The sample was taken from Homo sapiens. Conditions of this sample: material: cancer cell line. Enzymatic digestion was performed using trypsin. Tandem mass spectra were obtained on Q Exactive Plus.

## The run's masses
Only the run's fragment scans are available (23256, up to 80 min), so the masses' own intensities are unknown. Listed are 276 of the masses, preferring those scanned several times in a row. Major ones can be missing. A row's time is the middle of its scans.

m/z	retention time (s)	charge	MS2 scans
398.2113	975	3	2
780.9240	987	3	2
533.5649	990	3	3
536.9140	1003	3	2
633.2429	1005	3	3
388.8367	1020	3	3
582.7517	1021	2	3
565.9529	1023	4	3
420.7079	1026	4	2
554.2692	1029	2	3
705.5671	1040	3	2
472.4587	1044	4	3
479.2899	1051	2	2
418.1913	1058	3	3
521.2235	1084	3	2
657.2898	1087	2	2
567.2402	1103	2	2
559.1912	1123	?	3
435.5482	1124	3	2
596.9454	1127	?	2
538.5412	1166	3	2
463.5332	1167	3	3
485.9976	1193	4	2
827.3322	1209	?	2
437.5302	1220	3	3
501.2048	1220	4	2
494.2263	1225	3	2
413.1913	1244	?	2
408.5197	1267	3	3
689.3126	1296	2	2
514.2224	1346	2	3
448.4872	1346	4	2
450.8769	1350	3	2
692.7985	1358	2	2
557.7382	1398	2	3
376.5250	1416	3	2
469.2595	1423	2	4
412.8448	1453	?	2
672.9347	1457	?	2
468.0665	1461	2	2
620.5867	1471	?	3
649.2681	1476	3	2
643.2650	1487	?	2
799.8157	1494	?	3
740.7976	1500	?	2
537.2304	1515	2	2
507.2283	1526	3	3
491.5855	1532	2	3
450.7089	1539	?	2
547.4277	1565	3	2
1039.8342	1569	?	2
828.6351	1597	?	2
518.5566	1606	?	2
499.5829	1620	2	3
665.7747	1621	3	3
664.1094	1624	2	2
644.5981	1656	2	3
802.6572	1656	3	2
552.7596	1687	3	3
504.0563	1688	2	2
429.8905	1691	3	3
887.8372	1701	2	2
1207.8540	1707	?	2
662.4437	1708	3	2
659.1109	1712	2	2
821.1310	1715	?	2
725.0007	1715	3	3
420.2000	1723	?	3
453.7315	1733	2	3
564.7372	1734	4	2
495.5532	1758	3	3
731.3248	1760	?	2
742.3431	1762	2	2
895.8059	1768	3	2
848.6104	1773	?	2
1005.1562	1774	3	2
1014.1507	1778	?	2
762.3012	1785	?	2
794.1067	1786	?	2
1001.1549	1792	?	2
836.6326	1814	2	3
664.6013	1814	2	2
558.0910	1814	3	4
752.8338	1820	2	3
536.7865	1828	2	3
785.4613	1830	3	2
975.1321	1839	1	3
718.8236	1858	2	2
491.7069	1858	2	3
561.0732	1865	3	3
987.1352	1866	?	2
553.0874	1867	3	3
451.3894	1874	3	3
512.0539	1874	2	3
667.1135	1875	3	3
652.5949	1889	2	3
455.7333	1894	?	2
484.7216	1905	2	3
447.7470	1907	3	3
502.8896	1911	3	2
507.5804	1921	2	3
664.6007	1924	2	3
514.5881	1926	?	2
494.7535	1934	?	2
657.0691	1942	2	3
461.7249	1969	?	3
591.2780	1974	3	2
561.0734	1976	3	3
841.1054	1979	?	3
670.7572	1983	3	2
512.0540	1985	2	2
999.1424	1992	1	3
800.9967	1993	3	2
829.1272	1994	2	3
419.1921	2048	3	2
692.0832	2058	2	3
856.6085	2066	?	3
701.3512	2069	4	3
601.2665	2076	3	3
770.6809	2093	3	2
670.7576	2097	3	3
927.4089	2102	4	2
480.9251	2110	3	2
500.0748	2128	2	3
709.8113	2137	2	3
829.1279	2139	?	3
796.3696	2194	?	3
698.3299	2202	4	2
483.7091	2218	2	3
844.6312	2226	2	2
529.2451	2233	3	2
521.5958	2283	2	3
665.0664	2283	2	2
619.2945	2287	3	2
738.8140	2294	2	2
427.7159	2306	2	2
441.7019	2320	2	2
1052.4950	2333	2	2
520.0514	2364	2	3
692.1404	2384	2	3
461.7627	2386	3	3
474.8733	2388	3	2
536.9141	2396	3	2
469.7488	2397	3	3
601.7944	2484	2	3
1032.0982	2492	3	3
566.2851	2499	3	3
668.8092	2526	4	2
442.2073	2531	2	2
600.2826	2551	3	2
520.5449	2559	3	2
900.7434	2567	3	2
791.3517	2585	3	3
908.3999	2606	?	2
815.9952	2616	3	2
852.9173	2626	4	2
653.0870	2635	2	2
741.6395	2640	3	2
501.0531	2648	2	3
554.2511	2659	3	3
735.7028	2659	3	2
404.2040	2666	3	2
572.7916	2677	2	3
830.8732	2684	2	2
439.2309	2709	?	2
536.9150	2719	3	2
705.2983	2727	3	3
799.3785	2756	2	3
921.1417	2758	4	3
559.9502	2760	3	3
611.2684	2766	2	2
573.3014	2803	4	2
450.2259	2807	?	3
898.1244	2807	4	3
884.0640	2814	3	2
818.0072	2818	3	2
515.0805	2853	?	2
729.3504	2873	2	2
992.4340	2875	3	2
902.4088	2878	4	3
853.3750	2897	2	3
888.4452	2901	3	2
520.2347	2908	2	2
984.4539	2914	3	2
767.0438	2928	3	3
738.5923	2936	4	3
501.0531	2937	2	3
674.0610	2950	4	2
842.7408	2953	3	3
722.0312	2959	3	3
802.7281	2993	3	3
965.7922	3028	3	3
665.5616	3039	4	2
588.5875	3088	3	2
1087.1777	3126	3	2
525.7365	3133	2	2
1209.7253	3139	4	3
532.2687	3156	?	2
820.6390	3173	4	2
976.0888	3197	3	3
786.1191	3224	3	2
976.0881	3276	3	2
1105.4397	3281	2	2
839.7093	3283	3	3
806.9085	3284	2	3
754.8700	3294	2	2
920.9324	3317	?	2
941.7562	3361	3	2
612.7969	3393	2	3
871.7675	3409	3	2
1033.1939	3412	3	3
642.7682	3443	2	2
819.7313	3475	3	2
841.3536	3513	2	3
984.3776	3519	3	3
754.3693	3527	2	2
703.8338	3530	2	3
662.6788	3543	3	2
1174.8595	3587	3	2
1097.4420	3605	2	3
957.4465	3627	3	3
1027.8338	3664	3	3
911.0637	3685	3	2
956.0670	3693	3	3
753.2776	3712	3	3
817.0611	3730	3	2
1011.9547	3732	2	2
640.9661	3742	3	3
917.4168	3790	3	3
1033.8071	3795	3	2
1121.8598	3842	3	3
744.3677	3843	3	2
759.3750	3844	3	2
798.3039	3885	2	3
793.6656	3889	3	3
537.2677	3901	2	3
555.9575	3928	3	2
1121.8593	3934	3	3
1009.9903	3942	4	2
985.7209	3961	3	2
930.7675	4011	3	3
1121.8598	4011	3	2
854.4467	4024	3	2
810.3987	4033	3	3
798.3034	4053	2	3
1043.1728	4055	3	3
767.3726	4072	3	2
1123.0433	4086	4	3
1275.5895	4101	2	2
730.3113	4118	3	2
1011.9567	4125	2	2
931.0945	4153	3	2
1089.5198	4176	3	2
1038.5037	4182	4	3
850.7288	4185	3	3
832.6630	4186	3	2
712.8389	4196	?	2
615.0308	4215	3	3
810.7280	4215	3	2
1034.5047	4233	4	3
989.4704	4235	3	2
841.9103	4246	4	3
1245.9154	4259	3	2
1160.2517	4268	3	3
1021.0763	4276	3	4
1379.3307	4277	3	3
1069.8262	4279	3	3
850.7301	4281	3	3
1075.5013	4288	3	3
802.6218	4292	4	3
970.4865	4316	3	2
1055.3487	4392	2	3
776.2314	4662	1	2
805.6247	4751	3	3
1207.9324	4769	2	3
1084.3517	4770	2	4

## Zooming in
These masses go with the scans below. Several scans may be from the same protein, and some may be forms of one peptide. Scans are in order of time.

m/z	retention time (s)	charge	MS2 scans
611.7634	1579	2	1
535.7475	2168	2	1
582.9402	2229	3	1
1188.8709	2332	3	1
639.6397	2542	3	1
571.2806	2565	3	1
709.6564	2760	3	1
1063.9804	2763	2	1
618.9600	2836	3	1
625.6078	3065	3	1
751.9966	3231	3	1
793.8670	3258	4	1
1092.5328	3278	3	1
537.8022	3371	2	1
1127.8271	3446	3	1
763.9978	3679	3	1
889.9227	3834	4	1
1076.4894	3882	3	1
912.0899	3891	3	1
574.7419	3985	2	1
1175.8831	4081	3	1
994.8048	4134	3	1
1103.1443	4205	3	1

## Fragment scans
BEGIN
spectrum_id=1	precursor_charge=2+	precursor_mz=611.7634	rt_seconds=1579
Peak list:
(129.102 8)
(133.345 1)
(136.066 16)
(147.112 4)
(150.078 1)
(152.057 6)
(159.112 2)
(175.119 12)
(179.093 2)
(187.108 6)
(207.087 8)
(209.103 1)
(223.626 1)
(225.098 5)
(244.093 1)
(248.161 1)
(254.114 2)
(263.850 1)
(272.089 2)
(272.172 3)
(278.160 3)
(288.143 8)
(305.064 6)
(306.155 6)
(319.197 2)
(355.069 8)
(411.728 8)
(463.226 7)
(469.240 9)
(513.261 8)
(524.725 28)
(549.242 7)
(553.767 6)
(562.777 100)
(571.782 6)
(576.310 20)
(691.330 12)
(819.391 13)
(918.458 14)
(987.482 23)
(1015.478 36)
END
Fragment ions:
175.119 → y_1
463.226 → y_5
576.310 → y_6
691.330 → y_7
819.391 → y_8
918.458 → y_9
305.064 → b_2
987.482 → y_10-H3PO4
207.087 → b_2-H3PO4
306.155 → b_3-H3PO4
549.242 → b_5-H3PO4
562.777 → precursor-H3PO4++
244.093 → int. QD
Putative peptide: HS[Phospho]VQDLSGGSR
Posterior probability: 99%
Protein: Serine/threonine-protein kinase A-Raf (ARAF, P10398)

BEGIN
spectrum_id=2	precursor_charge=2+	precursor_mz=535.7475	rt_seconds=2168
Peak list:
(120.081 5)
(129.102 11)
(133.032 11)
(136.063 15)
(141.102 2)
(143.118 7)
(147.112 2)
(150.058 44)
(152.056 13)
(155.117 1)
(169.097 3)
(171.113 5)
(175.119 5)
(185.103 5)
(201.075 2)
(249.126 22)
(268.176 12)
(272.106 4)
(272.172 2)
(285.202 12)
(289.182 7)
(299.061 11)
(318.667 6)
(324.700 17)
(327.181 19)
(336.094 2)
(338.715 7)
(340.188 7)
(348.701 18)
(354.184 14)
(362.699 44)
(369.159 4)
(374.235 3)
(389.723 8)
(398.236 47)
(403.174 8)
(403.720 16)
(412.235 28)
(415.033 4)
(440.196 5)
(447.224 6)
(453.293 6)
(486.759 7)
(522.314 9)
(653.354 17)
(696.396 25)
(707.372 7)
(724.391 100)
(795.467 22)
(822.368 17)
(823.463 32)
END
Fragment ions:
150.058 → y_1
249.126 → y_2
285.202 → b_2
453.293 → b_4
822.368 → b_7
268.176 → b_2-NH3
522.314 → b_5-H3PO4
653.354 → b_6-H3PO4
327.181 → b_6-H3PO4++
724.391 → b_7-H3PO4
362.699 → b_7-H3PO4++
403.174 → b_7-NH3++
823.463 → b_8-H3PO4
412.235 → b_8-H3PO4++
486.759 → precursor-H3PO4++
141.102 → int. PA-CO
143.118 → int. AV-CO
169.097 → int. PA
171.113 → int. AV
336.094 → int. PAS[Phospho]
Putative peptide: KRPAS[Phospho]MAVM
Posterior probability: 99%
Protein: Rho GTPase-activating protein 17 (ARHGAP17, Q68EM7)

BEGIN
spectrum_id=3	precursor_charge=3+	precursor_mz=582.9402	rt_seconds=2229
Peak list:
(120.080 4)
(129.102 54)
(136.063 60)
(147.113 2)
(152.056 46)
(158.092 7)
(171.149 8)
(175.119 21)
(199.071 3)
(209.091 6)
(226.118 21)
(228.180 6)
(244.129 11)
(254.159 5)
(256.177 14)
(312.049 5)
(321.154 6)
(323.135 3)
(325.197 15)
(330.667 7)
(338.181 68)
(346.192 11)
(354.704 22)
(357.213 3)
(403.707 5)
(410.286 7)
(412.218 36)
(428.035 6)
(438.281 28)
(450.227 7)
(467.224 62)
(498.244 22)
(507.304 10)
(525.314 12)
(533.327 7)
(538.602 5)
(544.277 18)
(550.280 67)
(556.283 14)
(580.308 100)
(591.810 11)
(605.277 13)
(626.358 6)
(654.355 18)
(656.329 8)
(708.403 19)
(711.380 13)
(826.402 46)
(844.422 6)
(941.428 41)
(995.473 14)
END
Fragment ions:
175.119 → y_1
338.181 → y_2
467.224 → y_3
580.308 → y_4
708.403 → y_5
354.704 → y_5++
412.218 → y_6++
995.473 → y_8
498.244 → y_8++
256.177 → b_2
158.092 → y_1-NH3
321.154 → y_2-NH3
346.192 → y_5-NH3++
403.707 → y_6-NH3++
120.080 → b_2-NH3++
325.197 → b_3-H3PO4
438.281 → b_4-H3PO4
525.314 → b_5-H3PO4
605.277 → b_5-H2O
654.355 → b_6-H3PO4
711.380 → b_7-H3PO4
826.402 → b_8-H3PO4
941.428 → b_9-H3PO4
591.810 → b_11-H3PO4++
656.329 → b_12-H3PO4++
228.180 → a_2
550.280 → precursor-H3PO4+++
244.129 → int. DK
357.213 → int. DKI
Putative peptide: RVS[Phospho]ISEGDDKIEYR
Posterior probability: 98%
Protein: rRNA 2'-O-methyltransferase fibrillarin (FBL, P22087)

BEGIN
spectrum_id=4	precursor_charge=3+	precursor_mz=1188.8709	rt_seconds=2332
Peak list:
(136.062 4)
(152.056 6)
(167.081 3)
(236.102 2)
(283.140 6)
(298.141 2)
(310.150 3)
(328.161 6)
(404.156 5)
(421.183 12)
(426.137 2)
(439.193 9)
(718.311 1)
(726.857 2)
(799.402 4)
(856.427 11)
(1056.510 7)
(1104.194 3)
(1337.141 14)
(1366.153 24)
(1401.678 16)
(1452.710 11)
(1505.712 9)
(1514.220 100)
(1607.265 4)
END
Fragment ions:
799.402 → y_8
856.427 → y_9
1056.510 → y_11
1452.710 → y_15
726.857 → y_15++
1366.153 → y_28++
1401.678 → y_29++
1607.265 → y_33++
1104.194 → y_34+++
439.193 → b_5-H3PO4
283.140 → int. PGQ
298.141 → int. PEA
Putative peptide: SS[Phospho]PGQPEAGPEGAQERPSQAAPAVEAEGPGSSQAPR
Posterior probability: 45%
Next best: S[Phospho]SPGQPEAGPEGAQERPSQAAPAVEAEGPGSSQAPR (15%)
The fragments leave the site open.
Protein: Alpha-taxilin (TXLNA, P40222), if the peptide is right

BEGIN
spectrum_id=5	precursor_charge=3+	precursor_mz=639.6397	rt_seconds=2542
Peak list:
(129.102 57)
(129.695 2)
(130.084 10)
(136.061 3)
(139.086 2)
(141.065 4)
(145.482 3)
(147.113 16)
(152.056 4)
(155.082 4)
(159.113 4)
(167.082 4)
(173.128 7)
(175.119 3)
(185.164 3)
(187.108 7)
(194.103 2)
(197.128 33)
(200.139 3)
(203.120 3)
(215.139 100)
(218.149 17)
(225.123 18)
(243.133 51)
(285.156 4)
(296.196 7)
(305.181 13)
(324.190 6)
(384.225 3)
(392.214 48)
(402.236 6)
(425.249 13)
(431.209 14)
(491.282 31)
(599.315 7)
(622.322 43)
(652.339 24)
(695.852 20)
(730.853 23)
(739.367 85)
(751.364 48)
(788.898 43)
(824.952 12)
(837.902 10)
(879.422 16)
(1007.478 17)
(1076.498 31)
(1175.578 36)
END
Fragment ions:
147.113 → y_1
218.149 → y_2
305.181 → y_3
392.214 → y_4
491.282 → y_5
622.322 → y_6
751.364 → y_7
879.422 → y_8
1007.478 → y_10
243.133 → b_2
129.102 → y_1-H2O
200.139 → y_2-H2O
431.209 → y_8-H2O++
1076.498 → y_11-H3PO4
1175.578 → y_12-H3PO4
652.339 → y_13-H3PO4++
695.852 → y_14-H3PO4++
739.367 → y_15-H3PO4++
788.898 → y_16-H3PO4++
225.123 → b_2-H2O
324.190 → b_3-H2O
215.139 → a_2
159.113 → int. VS-CO
187.108 → int. VS
402.236 → int. VSSK
Putative peptide: ELVSSKVS[Phospho]GAQEMVSSAK
Posterior probability: 95%
Protein: Perilipin-3 (PLIN3, O60664)

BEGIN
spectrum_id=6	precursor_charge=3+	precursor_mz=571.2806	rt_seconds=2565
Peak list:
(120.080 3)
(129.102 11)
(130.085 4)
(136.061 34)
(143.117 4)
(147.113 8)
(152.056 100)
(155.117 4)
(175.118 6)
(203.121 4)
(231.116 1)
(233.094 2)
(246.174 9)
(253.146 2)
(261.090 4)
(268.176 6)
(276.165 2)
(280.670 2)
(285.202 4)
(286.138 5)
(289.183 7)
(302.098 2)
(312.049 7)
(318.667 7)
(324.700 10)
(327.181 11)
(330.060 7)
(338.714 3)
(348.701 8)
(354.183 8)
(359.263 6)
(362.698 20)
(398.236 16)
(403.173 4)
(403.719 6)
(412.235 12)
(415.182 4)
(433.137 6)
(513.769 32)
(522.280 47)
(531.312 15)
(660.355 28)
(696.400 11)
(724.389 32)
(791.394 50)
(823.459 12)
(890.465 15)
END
Compared with scan 2, this peptide measures about 641.34 Da heavier. Recurring here: that scan's b_2. Shifted by that mass: scan 2's y_1 to 791.394 (y_7 here), y_2 to 890.465 (y_8 here).
Fragment ions:
147.113 → y_1
359.263 → y_3
531.312 → y_5
660.355 → y_6
791.394 → y_7
890.465 → y_8
285.202 → b_2
129.102 → y_1-H2O
130.085 → y_1-NH3
268.176 → b_2-NH3
327.181 → b_6-H3PO4++
724.389 → b_7-H3PO4
362.698 → b_7-H3PO4++
403.173 → b_7-NH3++
823.459 → b_8-H3PO4
412.235 → b_8-H3PO4++
286.138 → int. GDL
302.098 → int. EGD
415.182 → int. EGDL
433.137 → int. MEGD
Putative peptide: KRPAS[Phospho]MAVMEGDLVK
Posterior probability: 99%
Protein: Rho GTPase-activating protein 17 (ARHGAP17, Q68EM7)

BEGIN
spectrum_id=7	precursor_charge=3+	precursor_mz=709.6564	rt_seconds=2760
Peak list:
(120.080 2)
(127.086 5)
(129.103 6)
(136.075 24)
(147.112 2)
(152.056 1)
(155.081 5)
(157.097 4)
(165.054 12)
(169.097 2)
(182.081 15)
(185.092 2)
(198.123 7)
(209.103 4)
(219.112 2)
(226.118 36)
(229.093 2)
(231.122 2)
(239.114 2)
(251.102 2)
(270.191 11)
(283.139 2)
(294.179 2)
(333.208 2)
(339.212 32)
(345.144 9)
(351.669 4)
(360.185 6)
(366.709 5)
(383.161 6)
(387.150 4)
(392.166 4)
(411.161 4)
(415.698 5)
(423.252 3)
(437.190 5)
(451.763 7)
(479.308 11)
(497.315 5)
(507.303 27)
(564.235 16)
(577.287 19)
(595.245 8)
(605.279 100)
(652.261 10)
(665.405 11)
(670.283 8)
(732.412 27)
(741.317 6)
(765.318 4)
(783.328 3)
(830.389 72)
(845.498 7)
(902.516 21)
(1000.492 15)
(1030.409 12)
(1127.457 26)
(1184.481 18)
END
Fragment ions:
182.081 → y_1
345.144 → y_2
670.283 → y_5
741.317 → y_6
1030.409 → y_9
1127.457 → y_10
564.235 → y_10++
1184.481 → y_11
270.191 → b_2
437.190 → b_3
605.279 → b_5
351.669 → b_6++
830.389 → b_7
415.698 → b_7++
1000.492 → b_9
127.086 → b_2-NH3++
339.212 → b_3-H3PO4
507.303 → b_5-H3PO4
732.412 → b_7-H3PO4
366.709 → b_7-H3PO4++
845.498 → b_8-H3PO4
423.252 → b_8-H3PO4++
902.516 → b_9-H3PO4
451.763 → b_9-H3PO4++
577.287 → a_5
155.081 → int. GP
157.097 → int. PS-CO
169.097 → int. PA
185.092 → int. PS
198.123 → int. PQ-CO
209.103 → int. AH
226.118 → int. PQ
239.114 → int. HT
251.102 → int. SY
387.150 → int. PSSD
411.161 → int. SDAH
595.245 → int. PSSDAH
136.075 → Y immonium
Putative peptide: RLS[Phospho]PAPQLGPSSDAHTSYY
Posterior probability: 99%
Protein: SUN domain-containing protein 2 (SUN2, Q9UH99)

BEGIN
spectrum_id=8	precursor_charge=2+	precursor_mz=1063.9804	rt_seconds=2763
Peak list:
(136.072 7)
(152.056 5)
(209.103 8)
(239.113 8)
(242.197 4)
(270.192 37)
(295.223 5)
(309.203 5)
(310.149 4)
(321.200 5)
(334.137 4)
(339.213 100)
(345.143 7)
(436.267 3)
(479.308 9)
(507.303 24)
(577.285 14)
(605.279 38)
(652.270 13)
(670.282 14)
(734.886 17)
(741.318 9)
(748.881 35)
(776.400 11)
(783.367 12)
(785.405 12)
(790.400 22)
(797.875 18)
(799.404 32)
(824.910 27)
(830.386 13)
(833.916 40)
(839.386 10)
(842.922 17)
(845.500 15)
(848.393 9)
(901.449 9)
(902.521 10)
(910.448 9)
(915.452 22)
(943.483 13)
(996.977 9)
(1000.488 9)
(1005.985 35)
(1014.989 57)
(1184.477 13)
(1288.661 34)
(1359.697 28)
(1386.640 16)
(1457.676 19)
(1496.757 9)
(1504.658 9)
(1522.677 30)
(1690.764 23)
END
The same neutral mass as scan 7, in a different charge state and at about the same time. Recurring here: that scan's b_2, b_5, b_7, b_9, y_2, y_5, y_6 and y_11.
Fragment ions:
345.143 → y_2
670.282 → y_5
741.318 → y_6
1184.477 → y_11
1522.677 → y_14
1690.764 → y_16
270.192 → b_2
605.279 → b_5
830.386 → b_7
943.483 → b_8
1000.488 → b_9
1386.640 → b_13
1457.676 → b_14
797.875 → b_15++
848.393 → b_16++
652.270 → y_5-H2O
1504.658 → y_14-H2O
339.213 → b_3-H3PO4
436.267 → b_4-H3PO4
507.303 → b_5-H3PO4
845.500 → b_8-H3PO4
902.521 → b_9-H3PO4
1288.661 → b_13-H3PO4
1359.697 → b_14-H3PO4
1496.757 → b_15-H3PO4
748.881 → b_15-H3PO4++
799.404 → b_16-H3PO4++
839.386 → b_16-H2O++
842.922 → b_17-H3PO4++
242.197 → a_2
577.285 → a_5
1014.989 → precursor-H3PO4++
209.103 → int. AH
239.113 → int. HT
310.149 → int. AHT
Putative peptide: RLS[Phospho]PAPQLGPSSDAHTSYY
Posterior probability: 99%
Protein: SUN domain-containing protein 2 (SUN2, Q9UH99)

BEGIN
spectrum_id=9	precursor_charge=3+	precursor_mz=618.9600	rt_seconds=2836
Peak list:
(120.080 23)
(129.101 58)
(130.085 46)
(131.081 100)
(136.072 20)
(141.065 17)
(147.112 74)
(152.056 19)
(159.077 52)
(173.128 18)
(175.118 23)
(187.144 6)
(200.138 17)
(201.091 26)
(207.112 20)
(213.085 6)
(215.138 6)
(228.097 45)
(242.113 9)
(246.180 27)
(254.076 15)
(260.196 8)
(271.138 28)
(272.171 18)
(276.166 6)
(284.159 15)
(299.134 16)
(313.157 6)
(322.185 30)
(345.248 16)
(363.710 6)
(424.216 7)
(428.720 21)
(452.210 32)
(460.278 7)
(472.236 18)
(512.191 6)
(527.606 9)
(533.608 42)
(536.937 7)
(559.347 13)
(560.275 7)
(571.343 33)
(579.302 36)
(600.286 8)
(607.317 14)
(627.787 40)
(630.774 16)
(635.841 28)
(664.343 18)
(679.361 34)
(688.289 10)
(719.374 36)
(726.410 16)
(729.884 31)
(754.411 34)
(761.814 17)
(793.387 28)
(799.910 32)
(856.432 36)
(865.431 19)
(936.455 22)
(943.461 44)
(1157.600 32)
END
Fragment ions:
147.112 → y_1
246.180 → y_2
345.248 → y_3
173.128 → y_3++
460.278 → y_4
559.347 → y_5
719.374 → y_6
856.432 → y_7
428.720 → y_7++
943.461 → y_8
472.236 → y_8++
1157.600 → y_10
579.302 → y_10++
635.841 → y_11++
679.361 → y_12++
729.884 → y_13++
159.077 → b_2
129.101 → y_1-H2O
130.085 → y_1-NH3
799.910 → y_15-H3PO4++
141.065 → b_2-H2O
228.097 → b_3-H3PO4
299.134 → b_4-H3PO4
131.081 → a_2
187.144 → int. LT-CO
215.138 → int. LT
512.191 → int. HC[Carbamidomethyl]VD
Putative peptide: SAS[Phospho]ATSLTLSHC[Carbamidomethyl]VDVVK
Posterior probability: 95%
Protein: Protein Atg16l2 (ATG16L2, Q8NAA4)

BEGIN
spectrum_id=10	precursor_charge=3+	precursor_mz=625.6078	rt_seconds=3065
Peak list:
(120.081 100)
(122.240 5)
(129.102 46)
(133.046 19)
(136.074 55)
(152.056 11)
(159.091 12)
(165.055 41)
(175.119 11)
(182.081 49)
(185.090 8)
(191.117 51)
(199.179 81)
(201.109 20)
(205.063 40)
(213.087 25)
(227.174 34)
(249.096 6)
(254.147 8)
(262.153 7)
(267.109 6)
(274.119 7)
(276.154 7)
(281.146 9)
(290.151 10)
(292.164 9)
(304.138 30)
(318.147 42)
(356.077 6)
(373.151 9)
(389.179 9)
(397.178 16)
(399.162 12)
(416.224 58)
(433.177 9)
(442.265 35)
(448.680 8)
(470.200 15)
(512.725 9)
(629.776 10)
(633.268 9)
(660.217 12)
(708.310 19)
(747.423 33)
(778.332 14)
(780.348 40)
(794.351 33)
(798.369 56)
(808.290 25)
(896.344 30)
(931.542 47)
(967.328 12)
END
Fragment ions:
175.119 → y_1
262.153 → y_2
416.224 → y_4
896.344 → y_8
448.680 → y_8++
512.725 → y_9++
629.776 → y_11++
798.369 → y_8-H3PO4
191.117 → a_2
373.151 → int. DWA
399.162 → int. PDW
470.200 → int. PDWA
633.268 → int. PDWAY
120.081 → F immonium
136.074 → Y immonium
159.091 → W immonium
Putative peptide: AFPDWAYKPESS[Phospho]PGSR
Posterior probability: 55%
Next best: AFPDWAYKPES[Phospho]SPGSR (20%)
The fragments leave the site open.
Protein: ETS domain-containing transcription factor ERF (ERF, P50548) (or a close relative), if the peptide is right

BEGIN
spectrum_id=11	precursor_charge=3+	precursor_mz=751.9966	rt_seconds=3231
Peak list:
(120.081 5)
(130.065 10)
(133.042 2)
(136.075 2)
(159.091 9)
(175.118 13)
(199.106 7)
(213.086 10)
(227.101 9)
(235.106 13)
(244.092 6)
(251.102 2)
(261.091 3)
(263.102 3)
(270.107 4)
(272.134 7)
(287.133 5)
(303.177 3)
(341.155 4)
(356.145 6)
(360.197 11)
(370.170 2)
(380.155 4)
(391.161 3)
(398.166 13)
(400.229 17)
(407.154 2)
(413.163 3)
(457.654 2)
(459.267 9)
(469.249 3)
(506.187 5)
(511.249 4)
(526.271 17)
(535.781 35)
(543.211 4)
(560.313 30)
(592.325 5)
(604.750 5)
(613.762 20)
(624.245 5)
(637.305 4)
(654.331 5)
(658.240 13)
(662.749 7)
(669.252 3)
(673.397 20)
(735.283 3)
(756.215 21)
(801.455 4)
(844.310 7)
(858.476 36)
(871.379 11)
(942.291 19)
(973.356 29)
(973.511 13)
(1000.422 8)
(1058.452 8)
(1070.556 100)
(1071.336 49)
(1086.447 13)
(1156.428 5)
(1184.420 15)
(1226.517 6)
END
Fragment ions:
175.118 → y_1
303.177 → y_2
360.197 → y_3
459.267 → y_4
560.313 → y_5
673.397 → y_6
801.455 → y_7
858.476 → y_8
973.511 → y_9
1070.556 → y_10
535.781 → y_10++
592.325 → y_11++
272.134 → b_2
756.215 → b_6
942.291 → b_7
1071.336 → b_8
1184.420 → b_9
341.155 → b_3-H3PO4
543.211 → b_5-H3PO4
658.240 → b_6-H3PO4
973.356 → b_8-H3PO4
1086.447 → b_9-H3PO4
1156.428 → a_9
213.086 → int. PD
270.107 → int. PDG
398.166 → int. PDGQ
511.249 → int. PDGQI
159.091 → W immonium
Putative peptide: RDS[Phospho]SDDWEIPDGQITVGQR
Posterior probability: 60%
Next best: RDSS[Phospho]DDWEIPDGQITVGQR (35%)
The fragments leave the site open.
Protein: Serine/threonine-protein kinase B-raf (BRAF, P15056)

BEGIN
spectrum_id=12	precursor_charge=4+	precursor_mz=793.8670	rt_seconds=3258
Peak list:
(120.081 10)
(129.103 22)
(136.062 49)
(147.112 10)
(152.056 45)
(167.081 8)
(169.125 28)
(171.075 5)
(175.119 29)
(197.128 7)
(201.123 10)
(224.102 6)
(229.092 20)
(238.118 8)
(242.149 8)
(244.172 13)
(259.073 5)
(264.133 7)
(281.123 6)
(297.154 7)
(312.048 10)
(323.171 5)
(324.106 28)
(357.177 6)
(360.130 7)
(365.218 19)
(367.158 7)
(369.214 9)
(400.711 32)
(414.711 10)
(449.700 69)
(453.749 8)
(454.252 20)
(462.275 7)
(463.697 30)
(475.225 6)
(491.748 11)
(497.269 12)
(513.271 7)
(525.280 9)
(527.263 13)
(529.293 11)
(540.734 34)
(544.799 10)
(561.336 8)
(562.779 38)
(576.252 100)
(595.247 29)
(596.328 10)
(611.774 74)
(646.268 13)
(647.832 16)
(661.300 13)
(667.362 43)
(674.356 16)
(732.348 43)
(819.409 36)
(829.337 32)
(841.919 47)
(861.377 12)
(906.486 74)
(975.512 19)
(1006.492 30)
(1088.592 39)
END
Fragment ions:
175.119 → y_1
454.252 → y_4
596.328 → y_6
667.362 → y_7
906.486 → y_10
453.749 → y_10++
841.919 → y_17++
324.106 → b_2
646.268 → b_6
975.512 → y_11-H3PO4
1088.592 → y_12-H3PO4
544.799 → y_12-H3PO4++
829.337 → b_9-H3PO4
463.697 → b_10-H3PO4++
540.734 → b_12-H3PO4++
576.252 → b_13-H3PO4++
611.774 → b_14-H3PO4++
661.300 → b_15-H3PO4++
242.149 → int. LQ
297.154 → int. PGAA
323.171 → int. PPGA
369.214 → int. PSAL
497.269 → int. PSALQ
Putative peptide: RS[Phospho]PPGAGGS[Phospho]PPGAAVAPSALQLS[Phospho]PAAAAAAAHR
Posterior probability: 99%
Protein: Iroquois-class homeodomain protein IRX-3 (IRX3, P78415)

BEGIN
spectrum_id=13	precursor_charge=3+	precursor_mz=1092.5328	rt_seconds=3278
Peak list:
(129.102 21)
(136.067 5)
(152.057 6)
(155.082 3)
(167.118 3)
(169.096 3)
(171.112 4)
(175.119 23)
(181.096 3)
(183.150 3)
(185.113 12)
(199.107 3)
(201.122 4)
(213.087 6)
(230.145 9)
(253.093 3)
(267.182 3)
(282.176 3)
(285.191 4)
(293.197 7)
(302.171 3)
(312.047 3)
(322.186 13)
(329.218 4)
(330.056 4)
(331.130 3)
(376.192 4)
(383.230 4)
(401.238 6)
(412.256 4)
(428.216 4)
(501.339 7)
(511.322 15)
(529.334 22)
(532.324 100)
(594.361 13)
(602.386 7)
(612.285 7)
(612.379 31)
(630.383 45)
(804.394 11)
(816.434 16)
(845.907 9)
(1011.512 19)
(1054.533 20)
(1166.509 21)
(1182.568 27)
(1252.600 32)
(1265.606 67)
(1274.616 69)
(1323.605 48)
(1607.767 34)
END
Fragment ions:
175.119 → y_1
322.186 → y_2
532.324 → y_4
1323.605 → y_23++
329.218 → b_3
529.334 → b_5
630.383 → b_6
816.434 → y_7-H3PO4
1607.767 → y_14-H3PO4
804.394 → y_14-H3PO4++
1182.568 → y_21-H3PO4++
1274.616 → y_23-H3PO4++
511.322 → b_5-H2O
501.339 → a_5
602.386 → a_6
171.112 → int. TP-CO
181.096 → int. TP-H2O
199.107 → int. TP
201.122 → int. TV
213.087 → int. PD
253.093 → int. DH
302.171 → int. SLT
401.238 → int. TVSL
428.216 → int. PTTQ
Putative peptide: KTVSLTPSPTTQVETPDLVDHDNTS[Phospho]PLFR
Posterior probability: 85%
Next best: KTVSLTPSPTTQVETPDLVDHDNT[Phospho]SPLFR (5%)
The fragments leave the site open.
Protein: Tyrosine-protein phosphatase non-receptor type 12 (PTPN12, Q05209)

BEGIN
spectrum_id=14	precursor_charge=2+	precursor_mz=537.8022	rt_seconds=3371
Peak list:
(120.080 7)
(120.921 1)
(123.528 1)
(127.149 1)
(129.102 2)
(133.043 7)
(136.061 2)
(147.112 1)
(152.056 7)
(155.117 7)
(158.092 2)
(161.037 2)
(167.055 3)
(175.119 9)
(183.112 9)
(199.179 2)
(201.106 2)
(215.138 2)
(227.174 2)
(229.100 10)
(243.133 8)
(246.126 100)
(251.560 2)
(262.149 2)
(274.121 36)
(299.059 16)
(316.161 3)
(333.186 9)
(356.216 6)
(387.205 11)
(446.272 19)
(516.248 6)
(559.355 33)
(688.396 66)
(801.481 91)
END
Fragment ions:
175.119 → y_1
262.149 → y_2
333.186 → y_3
446.272 → y_4
559.355 → y_5
688.396 → y_6
801.481 → y_7
274.121 → b_2
387.205 → b_3
516.248 → b_4
158.092 → y_1-NH3
316.161 → y_3-NH3
133.043 → a_1
246.126 → a_2
199.179 → int. LI-CO
215.138 → int. IE-CO
227.174 → int. LI
243.133 → int. IE
356.216 → int. LIE
Putative peptide: C[Carbamidomethyl]LIEILASR
Posterior probability: 99%
Protein: Annexin A6 (ANXA6, P08133) (or a close relative)

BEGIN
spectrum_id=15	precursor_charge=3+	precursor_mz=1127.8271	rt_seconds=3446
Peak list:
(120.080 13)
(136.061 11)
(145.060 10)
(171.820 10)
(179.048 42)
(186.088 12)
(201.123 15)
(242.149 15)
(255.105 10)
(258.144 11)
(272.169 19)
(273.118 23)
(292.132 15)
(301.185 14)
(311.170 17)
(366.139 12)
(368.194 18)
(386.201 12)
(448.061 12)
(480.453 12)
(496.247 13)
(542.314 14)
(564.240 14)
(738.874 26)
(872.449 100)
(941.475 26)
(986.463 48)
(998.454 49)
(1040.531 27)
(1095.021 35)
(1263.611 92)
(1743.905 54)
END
Fragment ions: no ion series assigned
Putative peptide: unknown

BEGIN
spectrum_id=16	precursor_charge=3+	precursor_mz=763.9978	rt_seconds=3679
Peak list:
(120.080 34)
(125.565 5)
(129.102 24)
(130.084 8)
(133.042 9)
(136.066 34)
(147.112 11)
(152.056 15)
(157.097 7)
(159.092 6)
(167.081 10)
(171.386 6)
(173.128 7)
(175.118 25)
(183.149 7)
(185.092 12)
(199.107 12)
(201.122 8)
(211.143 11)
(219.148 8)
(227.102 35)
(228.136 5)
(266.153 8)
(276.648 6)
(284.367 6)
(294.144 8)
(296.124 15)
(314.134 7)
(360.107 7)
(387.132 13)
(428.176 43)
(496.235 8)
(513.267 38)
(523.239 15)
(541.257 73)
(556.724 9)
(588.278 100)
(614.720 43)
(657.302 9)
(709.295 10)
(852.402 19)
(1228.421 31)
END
Fragment ions:
147.112 → y_1
588.278 → y_5
1228.421 → y_10
614.720 → y_10++
496.235 → b_5
852.402 → b_8
129.102 → y_1-H2O
130.084 → y_1-NH3
657.302 → y_6-H3PO4
294.144 → b_3-H2O
185.092 → a_2
296.124 → int. PSE-H2O
314.134 → int. PSE
387.132 → int. PEC[Carbamidomethyl]
428.176 → int. PSEN
541.257 → int. PSENI
133.042 → C(cam) immonium
Putative peptide: [Gln->pyro-Glu]-QTVPSENIPLPEC[Carbamidomethyl]SS[Phospho]PPSC[Carbamidomethyl]K
Posterior probability: 85%
Next best: [Gln->pyro-Glu]-QTVPSENIPLPEC[Carbamidomethyl]S[Phospho]SPPSC[Carbamidomethyl]K (5%)
The fragments leave the site open.
Protein: BRCA1-associated RING domain protein 1 (BARD1, Q99728)

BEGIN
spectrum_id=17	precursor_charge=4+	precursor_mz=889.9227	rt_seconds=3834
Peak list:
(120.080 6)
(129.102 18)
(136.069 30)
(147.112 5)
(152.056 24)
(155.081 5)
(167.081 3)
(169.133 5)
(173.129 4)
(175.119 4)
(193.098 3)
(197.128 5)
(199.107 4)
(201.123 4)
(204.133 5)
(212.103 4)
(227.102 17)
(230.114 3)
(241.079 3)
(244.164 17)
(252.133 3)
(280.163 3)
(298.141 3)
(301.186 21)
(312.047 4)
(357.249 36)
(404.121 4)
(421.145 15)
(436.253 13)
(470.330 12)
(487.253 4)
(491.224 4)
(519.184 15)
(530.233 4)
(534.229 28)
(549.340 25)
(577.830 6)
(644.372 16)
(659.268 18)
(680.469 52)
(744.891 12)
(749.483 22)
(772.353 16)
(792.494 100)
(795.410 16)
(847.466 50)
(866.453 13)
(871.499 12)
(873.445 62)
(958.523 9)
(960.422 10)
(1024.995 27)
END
Fragment ions:
147.112 → y_1
204.133 → y_2
301.186 → y_3
644.372 → y_7
871.499 → y_10
436.253 → y_10++
958.523 → y_11
577.830 → y_13++
744.891 → y_17++
795.410 → y_18++
866.453 → y_20++
201.123 → b_2
129.102 → y_1-H2O
659.268 → b_6-H3PO4
772.353 → b_7-H3PO4
960.422 → b_9-H3PO4
173.129 → a_2
212.103 → int. GGP
230.114 → int. ASA
298.141 → int. PEA
Putative peptide: SLS[Phospho]EMEIGMVVGGPEASAAATGGYGPVSGAVSGAKPGK
Posterior probability: 80%
Next best: S[Phospho]LSEMEIGMVVGGPEASAAATGGYGPVSGAVSGAKPGK (10%)
The fragments leave the site open.
Protein: Serum response factor (SRF, P11831)

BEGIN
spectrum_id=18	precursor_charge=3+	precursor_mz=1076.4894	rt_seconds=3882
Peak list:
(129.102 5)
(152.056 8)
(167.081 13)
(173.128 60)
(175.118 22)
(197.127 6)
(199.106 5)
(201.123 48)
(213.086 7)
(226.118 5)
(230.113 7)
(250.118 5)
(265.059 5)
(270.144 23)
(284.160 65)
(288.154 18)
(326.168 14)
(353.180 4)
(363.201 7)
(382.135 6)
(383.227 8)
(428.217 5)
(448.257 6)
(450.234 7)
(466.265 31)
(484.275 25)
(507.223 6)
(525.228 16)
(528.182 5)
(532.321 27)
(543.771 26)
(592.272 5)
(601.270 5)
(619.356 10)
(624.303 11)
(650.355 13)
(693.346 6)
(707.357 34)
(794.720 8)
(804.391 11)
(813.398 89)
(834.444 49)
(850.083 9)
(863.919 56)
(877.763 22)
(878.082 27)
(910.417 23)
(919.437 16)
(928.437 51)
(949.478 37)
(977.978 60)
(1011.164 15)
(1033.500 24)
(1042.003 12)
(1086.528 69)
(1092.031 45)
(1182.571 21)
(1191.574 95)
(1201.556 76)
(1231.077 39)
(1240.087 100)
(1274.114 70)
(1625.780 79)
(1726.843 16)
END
Fragment ions:
175.118 → y_1
532.321 → y_4
619.356 → y_5
834.444 → y_7
949.478 → y_8
1086.528 → y_9
543.771 → y_9++
1201.556 → y_10
707.357 → y_12++
1625.780 → y_14
813.398 → y_14++
1726.843 → y_15
863.919 → y_15++
928.437 → y_16++
977.978 → y_17++
1042.003 → y_18++
1191.574 → y_21++
201.123 → b_2
288.154 → b_3
592.272 → y_10-H2O++
804.391 → y_14-H2O++
919.437 → y_16-H2O++
1033.500 → y_18-NH3++
1182.571 → y_21-H2O++
270.144 → b_3-H2O
383.227 → b_4-H2O
484.275 → b_5-H3PO4
173.128 → a_2
199.106 → int. PT
213.086 → int. PD
230.113 → int. TQ
265.059 → int. PS[Phospho]
326.168 → int. PDL
382.135 → int. SLT[Phospho]
Putative peptide: TVSLT[Phospho]PS[Phospho]PTTQVETPDLVDHDNTSPLFR
Posterior probability: 75%
Next best: TVSLTPS[Phospho]PT[Phospho]TQVETPDLVDHDNTSPLFR (5%); TVSLT[Phospho]PSPT[Phospho]TQVETPDLVDHDNTSPLFR (5%)
The fragments leave the site open.
Protein: Tyrosine-protein phosphatase non-receptor type 12 (PTPN12, Q05209)

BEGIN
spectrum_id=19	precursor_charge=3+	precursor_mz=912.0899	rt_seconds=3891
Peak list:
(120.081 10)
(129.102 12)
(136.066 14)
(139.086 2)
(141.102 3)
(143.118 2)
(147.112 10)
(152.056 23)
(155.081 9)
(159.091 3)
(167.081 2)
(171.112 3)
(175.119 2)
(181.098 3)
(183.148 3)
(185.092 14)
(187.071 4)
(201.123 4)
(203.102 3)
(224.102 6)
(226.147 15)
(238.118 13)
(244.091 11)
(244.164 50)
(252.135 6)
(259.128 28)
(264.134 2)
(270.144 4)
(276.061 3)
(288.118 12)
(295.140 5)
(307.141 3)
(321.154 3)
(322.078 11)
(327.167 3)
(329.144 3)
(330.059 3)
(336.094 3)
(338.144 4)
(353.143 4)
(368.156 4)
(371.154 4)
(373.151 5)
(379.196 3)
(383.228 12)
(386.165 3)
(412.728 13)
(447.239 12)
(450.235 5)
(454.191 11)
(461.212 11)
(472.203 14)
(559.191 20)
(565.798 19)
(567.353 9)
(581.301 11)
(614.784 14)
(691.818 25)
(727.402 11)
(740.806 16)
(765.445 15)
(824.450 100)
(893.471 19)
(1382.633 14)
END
Fragment ions:
147.112 → y_1
244.164 → y_2
727.402 → y_7
824.450 → y_8
412.728 → y_8++
740.806 → y_14++
187.071 → b_2
288.118 → b_3
129.102 → y_1-H2O
893.471 → y_9-H3PO4
447.239 → y_9-H3PO4++
614.784 → y_12-H3PO4++
1382.633 → y_14-H3PO4
691.818 → y_14-H3PO4++
371.154 → b_4-H2O
472.203 → b_5-H2O
155.081 → int. PG
185.092 → int. TT-H2O
201.123 → int. SL
203.102 → int. TT
252.135 → int. PPG
270.144 → int. PTA
322.078 → int. PGS[Phospho]
336.094 → int. S[Phospho]PA
383.228 → int. PTAI
Putative peptide: ADTTTPTPTAILAPGS[Phospho]PAS[Phospho]PPGSLEPK
Posterior probability: 90%
Protein: Bromodomain-containing protein 2 (BRD2, P25440)

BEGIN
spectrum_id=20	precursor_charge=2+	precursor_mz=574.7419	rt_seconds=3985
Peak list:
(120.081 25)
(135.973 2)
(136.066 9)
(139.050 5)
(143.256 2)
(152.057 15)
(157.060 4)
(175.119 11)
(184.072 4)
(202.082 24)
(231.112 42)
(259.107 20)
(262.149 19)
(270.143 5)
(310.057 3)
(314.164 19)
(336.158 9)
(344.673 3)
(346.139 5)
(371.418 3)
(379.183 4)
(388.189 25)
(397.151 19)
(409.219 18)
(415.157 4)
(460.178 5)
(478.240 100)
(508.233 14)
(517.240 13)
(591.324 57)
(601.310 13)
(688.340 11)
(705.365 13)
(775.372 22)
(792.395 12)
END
Fragment ions:
175.119 → y_1
262.149 → y_2
409.219 → y_3
259.107 → b_2
346.139 → b_3
460.178 → b_4
478.240 → y_4-H3PO4
591.324 → y_5-H3PO4
705.365 → y_6-H3PO4
792.395 → y_7-H3PO4
231.112 → a_2
184.072 → int. SN-H2O
202.082 → int. SN
120.081 → F immonium
Putative peptide: [Gln->pyro-Glu]-QFSNIS[Phospho]FSR
Posterior probability: 99%
Protein: Trinucleotide repeat-containing gene 6A protein (TNRC6A, Q8NDV7)

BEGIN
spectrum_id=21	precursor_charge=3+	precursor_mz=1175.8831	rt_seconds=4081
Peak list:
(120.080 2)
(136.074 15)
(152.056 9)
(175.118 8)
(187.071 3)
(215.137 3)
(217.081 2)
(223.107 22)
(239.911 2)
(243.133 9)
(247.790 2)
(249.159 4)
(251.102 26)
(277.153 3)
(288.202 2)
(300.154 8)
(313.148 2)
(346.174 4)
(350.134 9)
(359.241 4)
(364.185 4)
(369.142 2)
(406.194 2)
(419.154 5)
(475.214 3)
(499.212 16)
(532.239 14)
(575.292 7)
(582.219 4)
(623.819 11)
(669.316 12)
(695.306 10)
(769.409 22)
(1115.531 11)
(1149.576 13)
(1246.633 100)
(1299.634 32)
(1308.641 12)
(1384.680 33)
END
Fragment ions:
175.118 → y_1
288.202 → y_2
359.241 → y_3
769.409 → y_6
1149.576 → y_10
575.292 → y_10++
1246.633 → y_11
623.819 → y_11++
251.102 → b_2
364.185 → b_3
1308.641 → y_25-H3PO4++
346.174 → b_3-H2O
475.214 → b_4-H2O
532.239 → b_5-H2O
695.306 → b_6-H2O
223.107 → a_2
187.071 → int. EG
215.137 → int. IE-CO
243.133 → int. IE
249.159 → int. YI-CO
277.153 → int. YI
300.154 → int. IEG
313.148 → int. PSQ
350.134 → int. EGY
406.194 → int. YIE
499.212 → int. PSQAD
120.080 → F immonium
136.074 → Y immonium
Putative peptide: SYIEGYVPSQADVAVFEAVSS[Phospho]PPPADLC[Carbamidomethyl]HALR
Posterior probability: 65%
Next best: SYIEGYVPS[Phospho]QADVAVFEAVSSPPPADLC[Carbamidomethyl]HALR (15%); SYIEGYVPSQADVAVFEAVS[Phospho]SPPPADLC[Carbamidomethyl]HALR (10%)
The fragments leave the site open.
Protein: Elongation factor 1-beta (EEF1B2, P24534)

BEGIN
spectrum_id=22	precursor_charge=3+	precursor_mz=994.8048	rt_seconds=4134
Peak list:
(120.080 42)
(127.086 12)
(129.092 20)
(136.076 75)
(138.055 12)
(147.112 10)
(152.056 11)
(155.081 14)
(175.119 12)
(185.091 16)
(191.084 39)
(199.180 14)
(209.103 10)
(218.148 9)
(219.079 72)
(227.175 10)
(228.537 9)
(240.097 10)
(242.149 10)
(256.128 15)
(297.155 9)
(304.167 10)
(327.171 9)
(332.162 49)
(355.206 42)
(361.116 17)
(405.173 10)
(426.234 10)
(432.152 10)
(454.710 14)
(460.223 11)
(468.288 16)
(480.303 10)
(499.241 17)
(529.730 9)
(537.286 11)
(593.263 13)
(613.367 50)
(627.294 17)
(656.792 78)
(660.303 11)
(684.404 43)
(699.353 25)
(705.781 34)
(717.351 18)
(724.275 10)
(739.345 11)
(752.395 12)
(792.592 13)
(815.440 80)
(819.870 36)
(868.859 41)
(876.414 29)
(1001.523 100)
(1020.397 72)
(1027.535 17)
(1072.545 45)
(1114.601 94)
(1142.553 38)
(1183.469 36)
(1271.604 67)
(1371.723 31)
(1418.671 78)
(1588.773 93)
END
Fragment ions:
175.119 → y_1
613.367 → y_5
684.404 → y_6
815.440 → y_7
1001.523 → y_8
1114.601 → y_9
705.781 → b_11++
499.241 → b_4-H3PO4
454.710 → b_8-H3PO4++
656.792 → b_11-H3PO4++
868.859 → b_15-H2O++
405.173 → int. QFE
120.080 → F immonium
Putative peptide: S[Phospho]RWSGSHQFEQLSGSILWMAPEVIR picked at isotope +1
Posterior probability: 60%
Next best: SRWS[Phospho]GSHQFEQLSGSILWMAPEVIR picked at isotope +1 (15%); SRWSGS[Phospho]HQFEQLSGSILWMAPEVIR picked at isotope +1 (10%)
The fragments leave the site open.
Protein: Serine/threonine-protein kinase B-raf (BRAF, P15056)

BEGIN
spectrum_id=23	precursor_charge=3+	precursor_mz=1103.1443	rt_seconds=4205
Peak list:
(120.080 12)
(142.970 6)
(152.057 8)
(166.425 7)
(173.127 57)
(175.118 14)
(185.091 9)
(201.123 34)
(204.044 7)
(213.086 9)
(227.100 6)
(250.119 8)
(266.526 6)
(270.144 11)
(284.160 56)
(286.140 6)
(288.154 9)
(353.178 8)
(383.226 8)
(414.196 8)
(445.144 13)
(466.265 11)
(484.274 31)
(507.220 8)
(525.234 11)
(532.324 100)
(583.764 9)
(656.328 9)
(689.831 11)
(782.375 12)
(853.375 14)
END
Fragment ions:
175.118 → y_1
532.324 → y_4
853.375 → y_14++
201.123 → b_2
288.154 → b_3
270.144 → b_3-H2O
383.226 → b_4-H2O
484.274 → b_5-H3PO4
173.127 → a_2
185.091 → int. PD-CO
213.086 → int. PD
120.080 → F immonium
Putative peptide: TVSLT[Phospho]PS[Phospho]PTTQVETPDLVDHDNTS[Phospho]PLFR
Posterior probability: 30%
Next best: TVSLTPS[Phospho]PTTQVET[Phospho]PDLVDHDNTS[Phospho]PLFR (15%); TVSLT[Phospho]PSPTTQVET[Phospho]PDLVDHDNTS[Phospho]PLFR (10%)
The fragments leave the site open.
Protein: Tyrosine-protein phosphatase non-receptor type 12 (PTPN12, Q05209), if the peptide is right

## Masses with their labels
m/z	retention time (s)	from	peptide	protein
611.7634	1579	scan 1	HS[Phospho]VQDLSGGSR	ARAF
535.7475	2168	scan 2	KRPAS[Phospho]MAVM	ARHGAP17
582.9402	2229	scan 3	RVS[Phospho]ISEGDDKIEYR	FBL
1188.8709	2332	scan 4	SS[Phospho]PGQPEAGPEGAQERPSQAAPAVEAEGPGSSQAPR (only a guess)	TXLNA, if the peptide is right
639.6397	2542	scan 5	ELVSSKVS[Phospho]GAQEMVSSAK	PLIN3
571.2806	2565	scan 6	KRPAS[Phospho]MAVMEGDLVK	ARHGAP17
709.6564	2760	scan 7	RLS[Phospho]PAPQLGPSSDAHTSYY	SUN2
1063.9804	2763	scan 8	RLS[Phospho]PAPQLGPSSDAHTSYY	SUN2
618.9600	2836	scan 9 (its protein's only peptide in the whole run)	SAS[Phospho]ATSLTLSHC[Carbamidomethyl]VDVVK	ATG16L2 (rests on one peptide)
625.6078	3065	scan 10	AFPDWAYKPESS[Phospho]PGSR (uncertain)	ERF (or a close relative), if the peptide is right
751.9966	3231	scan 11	RDS[Phospho]SDDWEIPDGQITVGQR (site uncertain)	BRAF
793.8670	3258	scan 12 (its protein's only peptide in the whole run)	RS[Phospho]PPGAGGS[Phospho]PPGAAVAPSALQLS[Phospho]PAAAAAAAHR	IRX3 (rests on one peptide)
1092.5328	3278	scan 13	KTVSLTPSPTTQVETPDLVDHDNTS[Phospho]PLFR (site uncertain)	PTPN12
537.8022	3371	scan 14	C[Carbamidomethyl]LIEILASR	ANXA6 (or a close relative)
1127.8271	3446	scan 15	not assigned	-
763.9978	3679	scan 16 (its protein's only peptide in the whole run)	[Gln->pyro-Glu]-QTVPSENIPLPEC[Carbamidomethyl]SS[Phospho]PPSC[Carbamidomethyl]K (site uncertain)	BARD1 (rests on one peptide)
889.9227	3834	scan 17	SLS[Phospho]EMEIGMVVGGPEASAAATGGYGPVSGAVSGAKPGK (site uncertain)	SRF
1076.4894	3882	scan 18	TVSLT[Phospho]PS[Phospho]PTTQVETPDLVDHDNTSPLFR (site uncertain)	PTPN12
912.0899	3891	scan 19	ADTTTPTPTAILAPGS[Phospho]PAS[Phospho]PPGSLEPK	BRD2
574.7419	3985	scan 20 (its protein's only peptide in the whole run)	[Gln->pyro-Glu]-QFSNIS[Phospho]FSR	TNRC6A (rests on one peptide)
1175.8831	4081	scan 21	SYIEGYVPSQADVAVFEAVSS[Phospho]PPPADLC[Carbamidomethyl]HALR (site uncertain)	EEF1B2
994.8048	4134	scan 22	S[Phospho]RWSGSHQFEQLSGSILWMAPEVIR picked at isotope +1 (site uncertain)	BRAF
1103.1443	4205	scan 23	TVSLT[Phospho]PS[Phospho]PTTQVETPDLVDHDNTS[Phospho]PLFR (only a guess)	PTPN12, if the peptide is right

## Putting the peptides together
- Scans 2 and 6: 2 peptides of Rho GTPase-activating protein 17 (ARHGAP17, Q68EM7). These scans cover residues 480-494 of its 881 residues.
- Scans 11 and 22: 2 peptides of Serine/threonine-protein kinase B-raf (BRAF, P15056). These scans cover residues 444-462 and 602-626 of its 766 residues.
- Scans 13 and 18: 2 peptides of Tyrosine-protein phosphatase non-receptor type 12 (PTPN12, Q05209). These scans cover residues 564-592 of its 780 residues. Scan 23 may belong here too.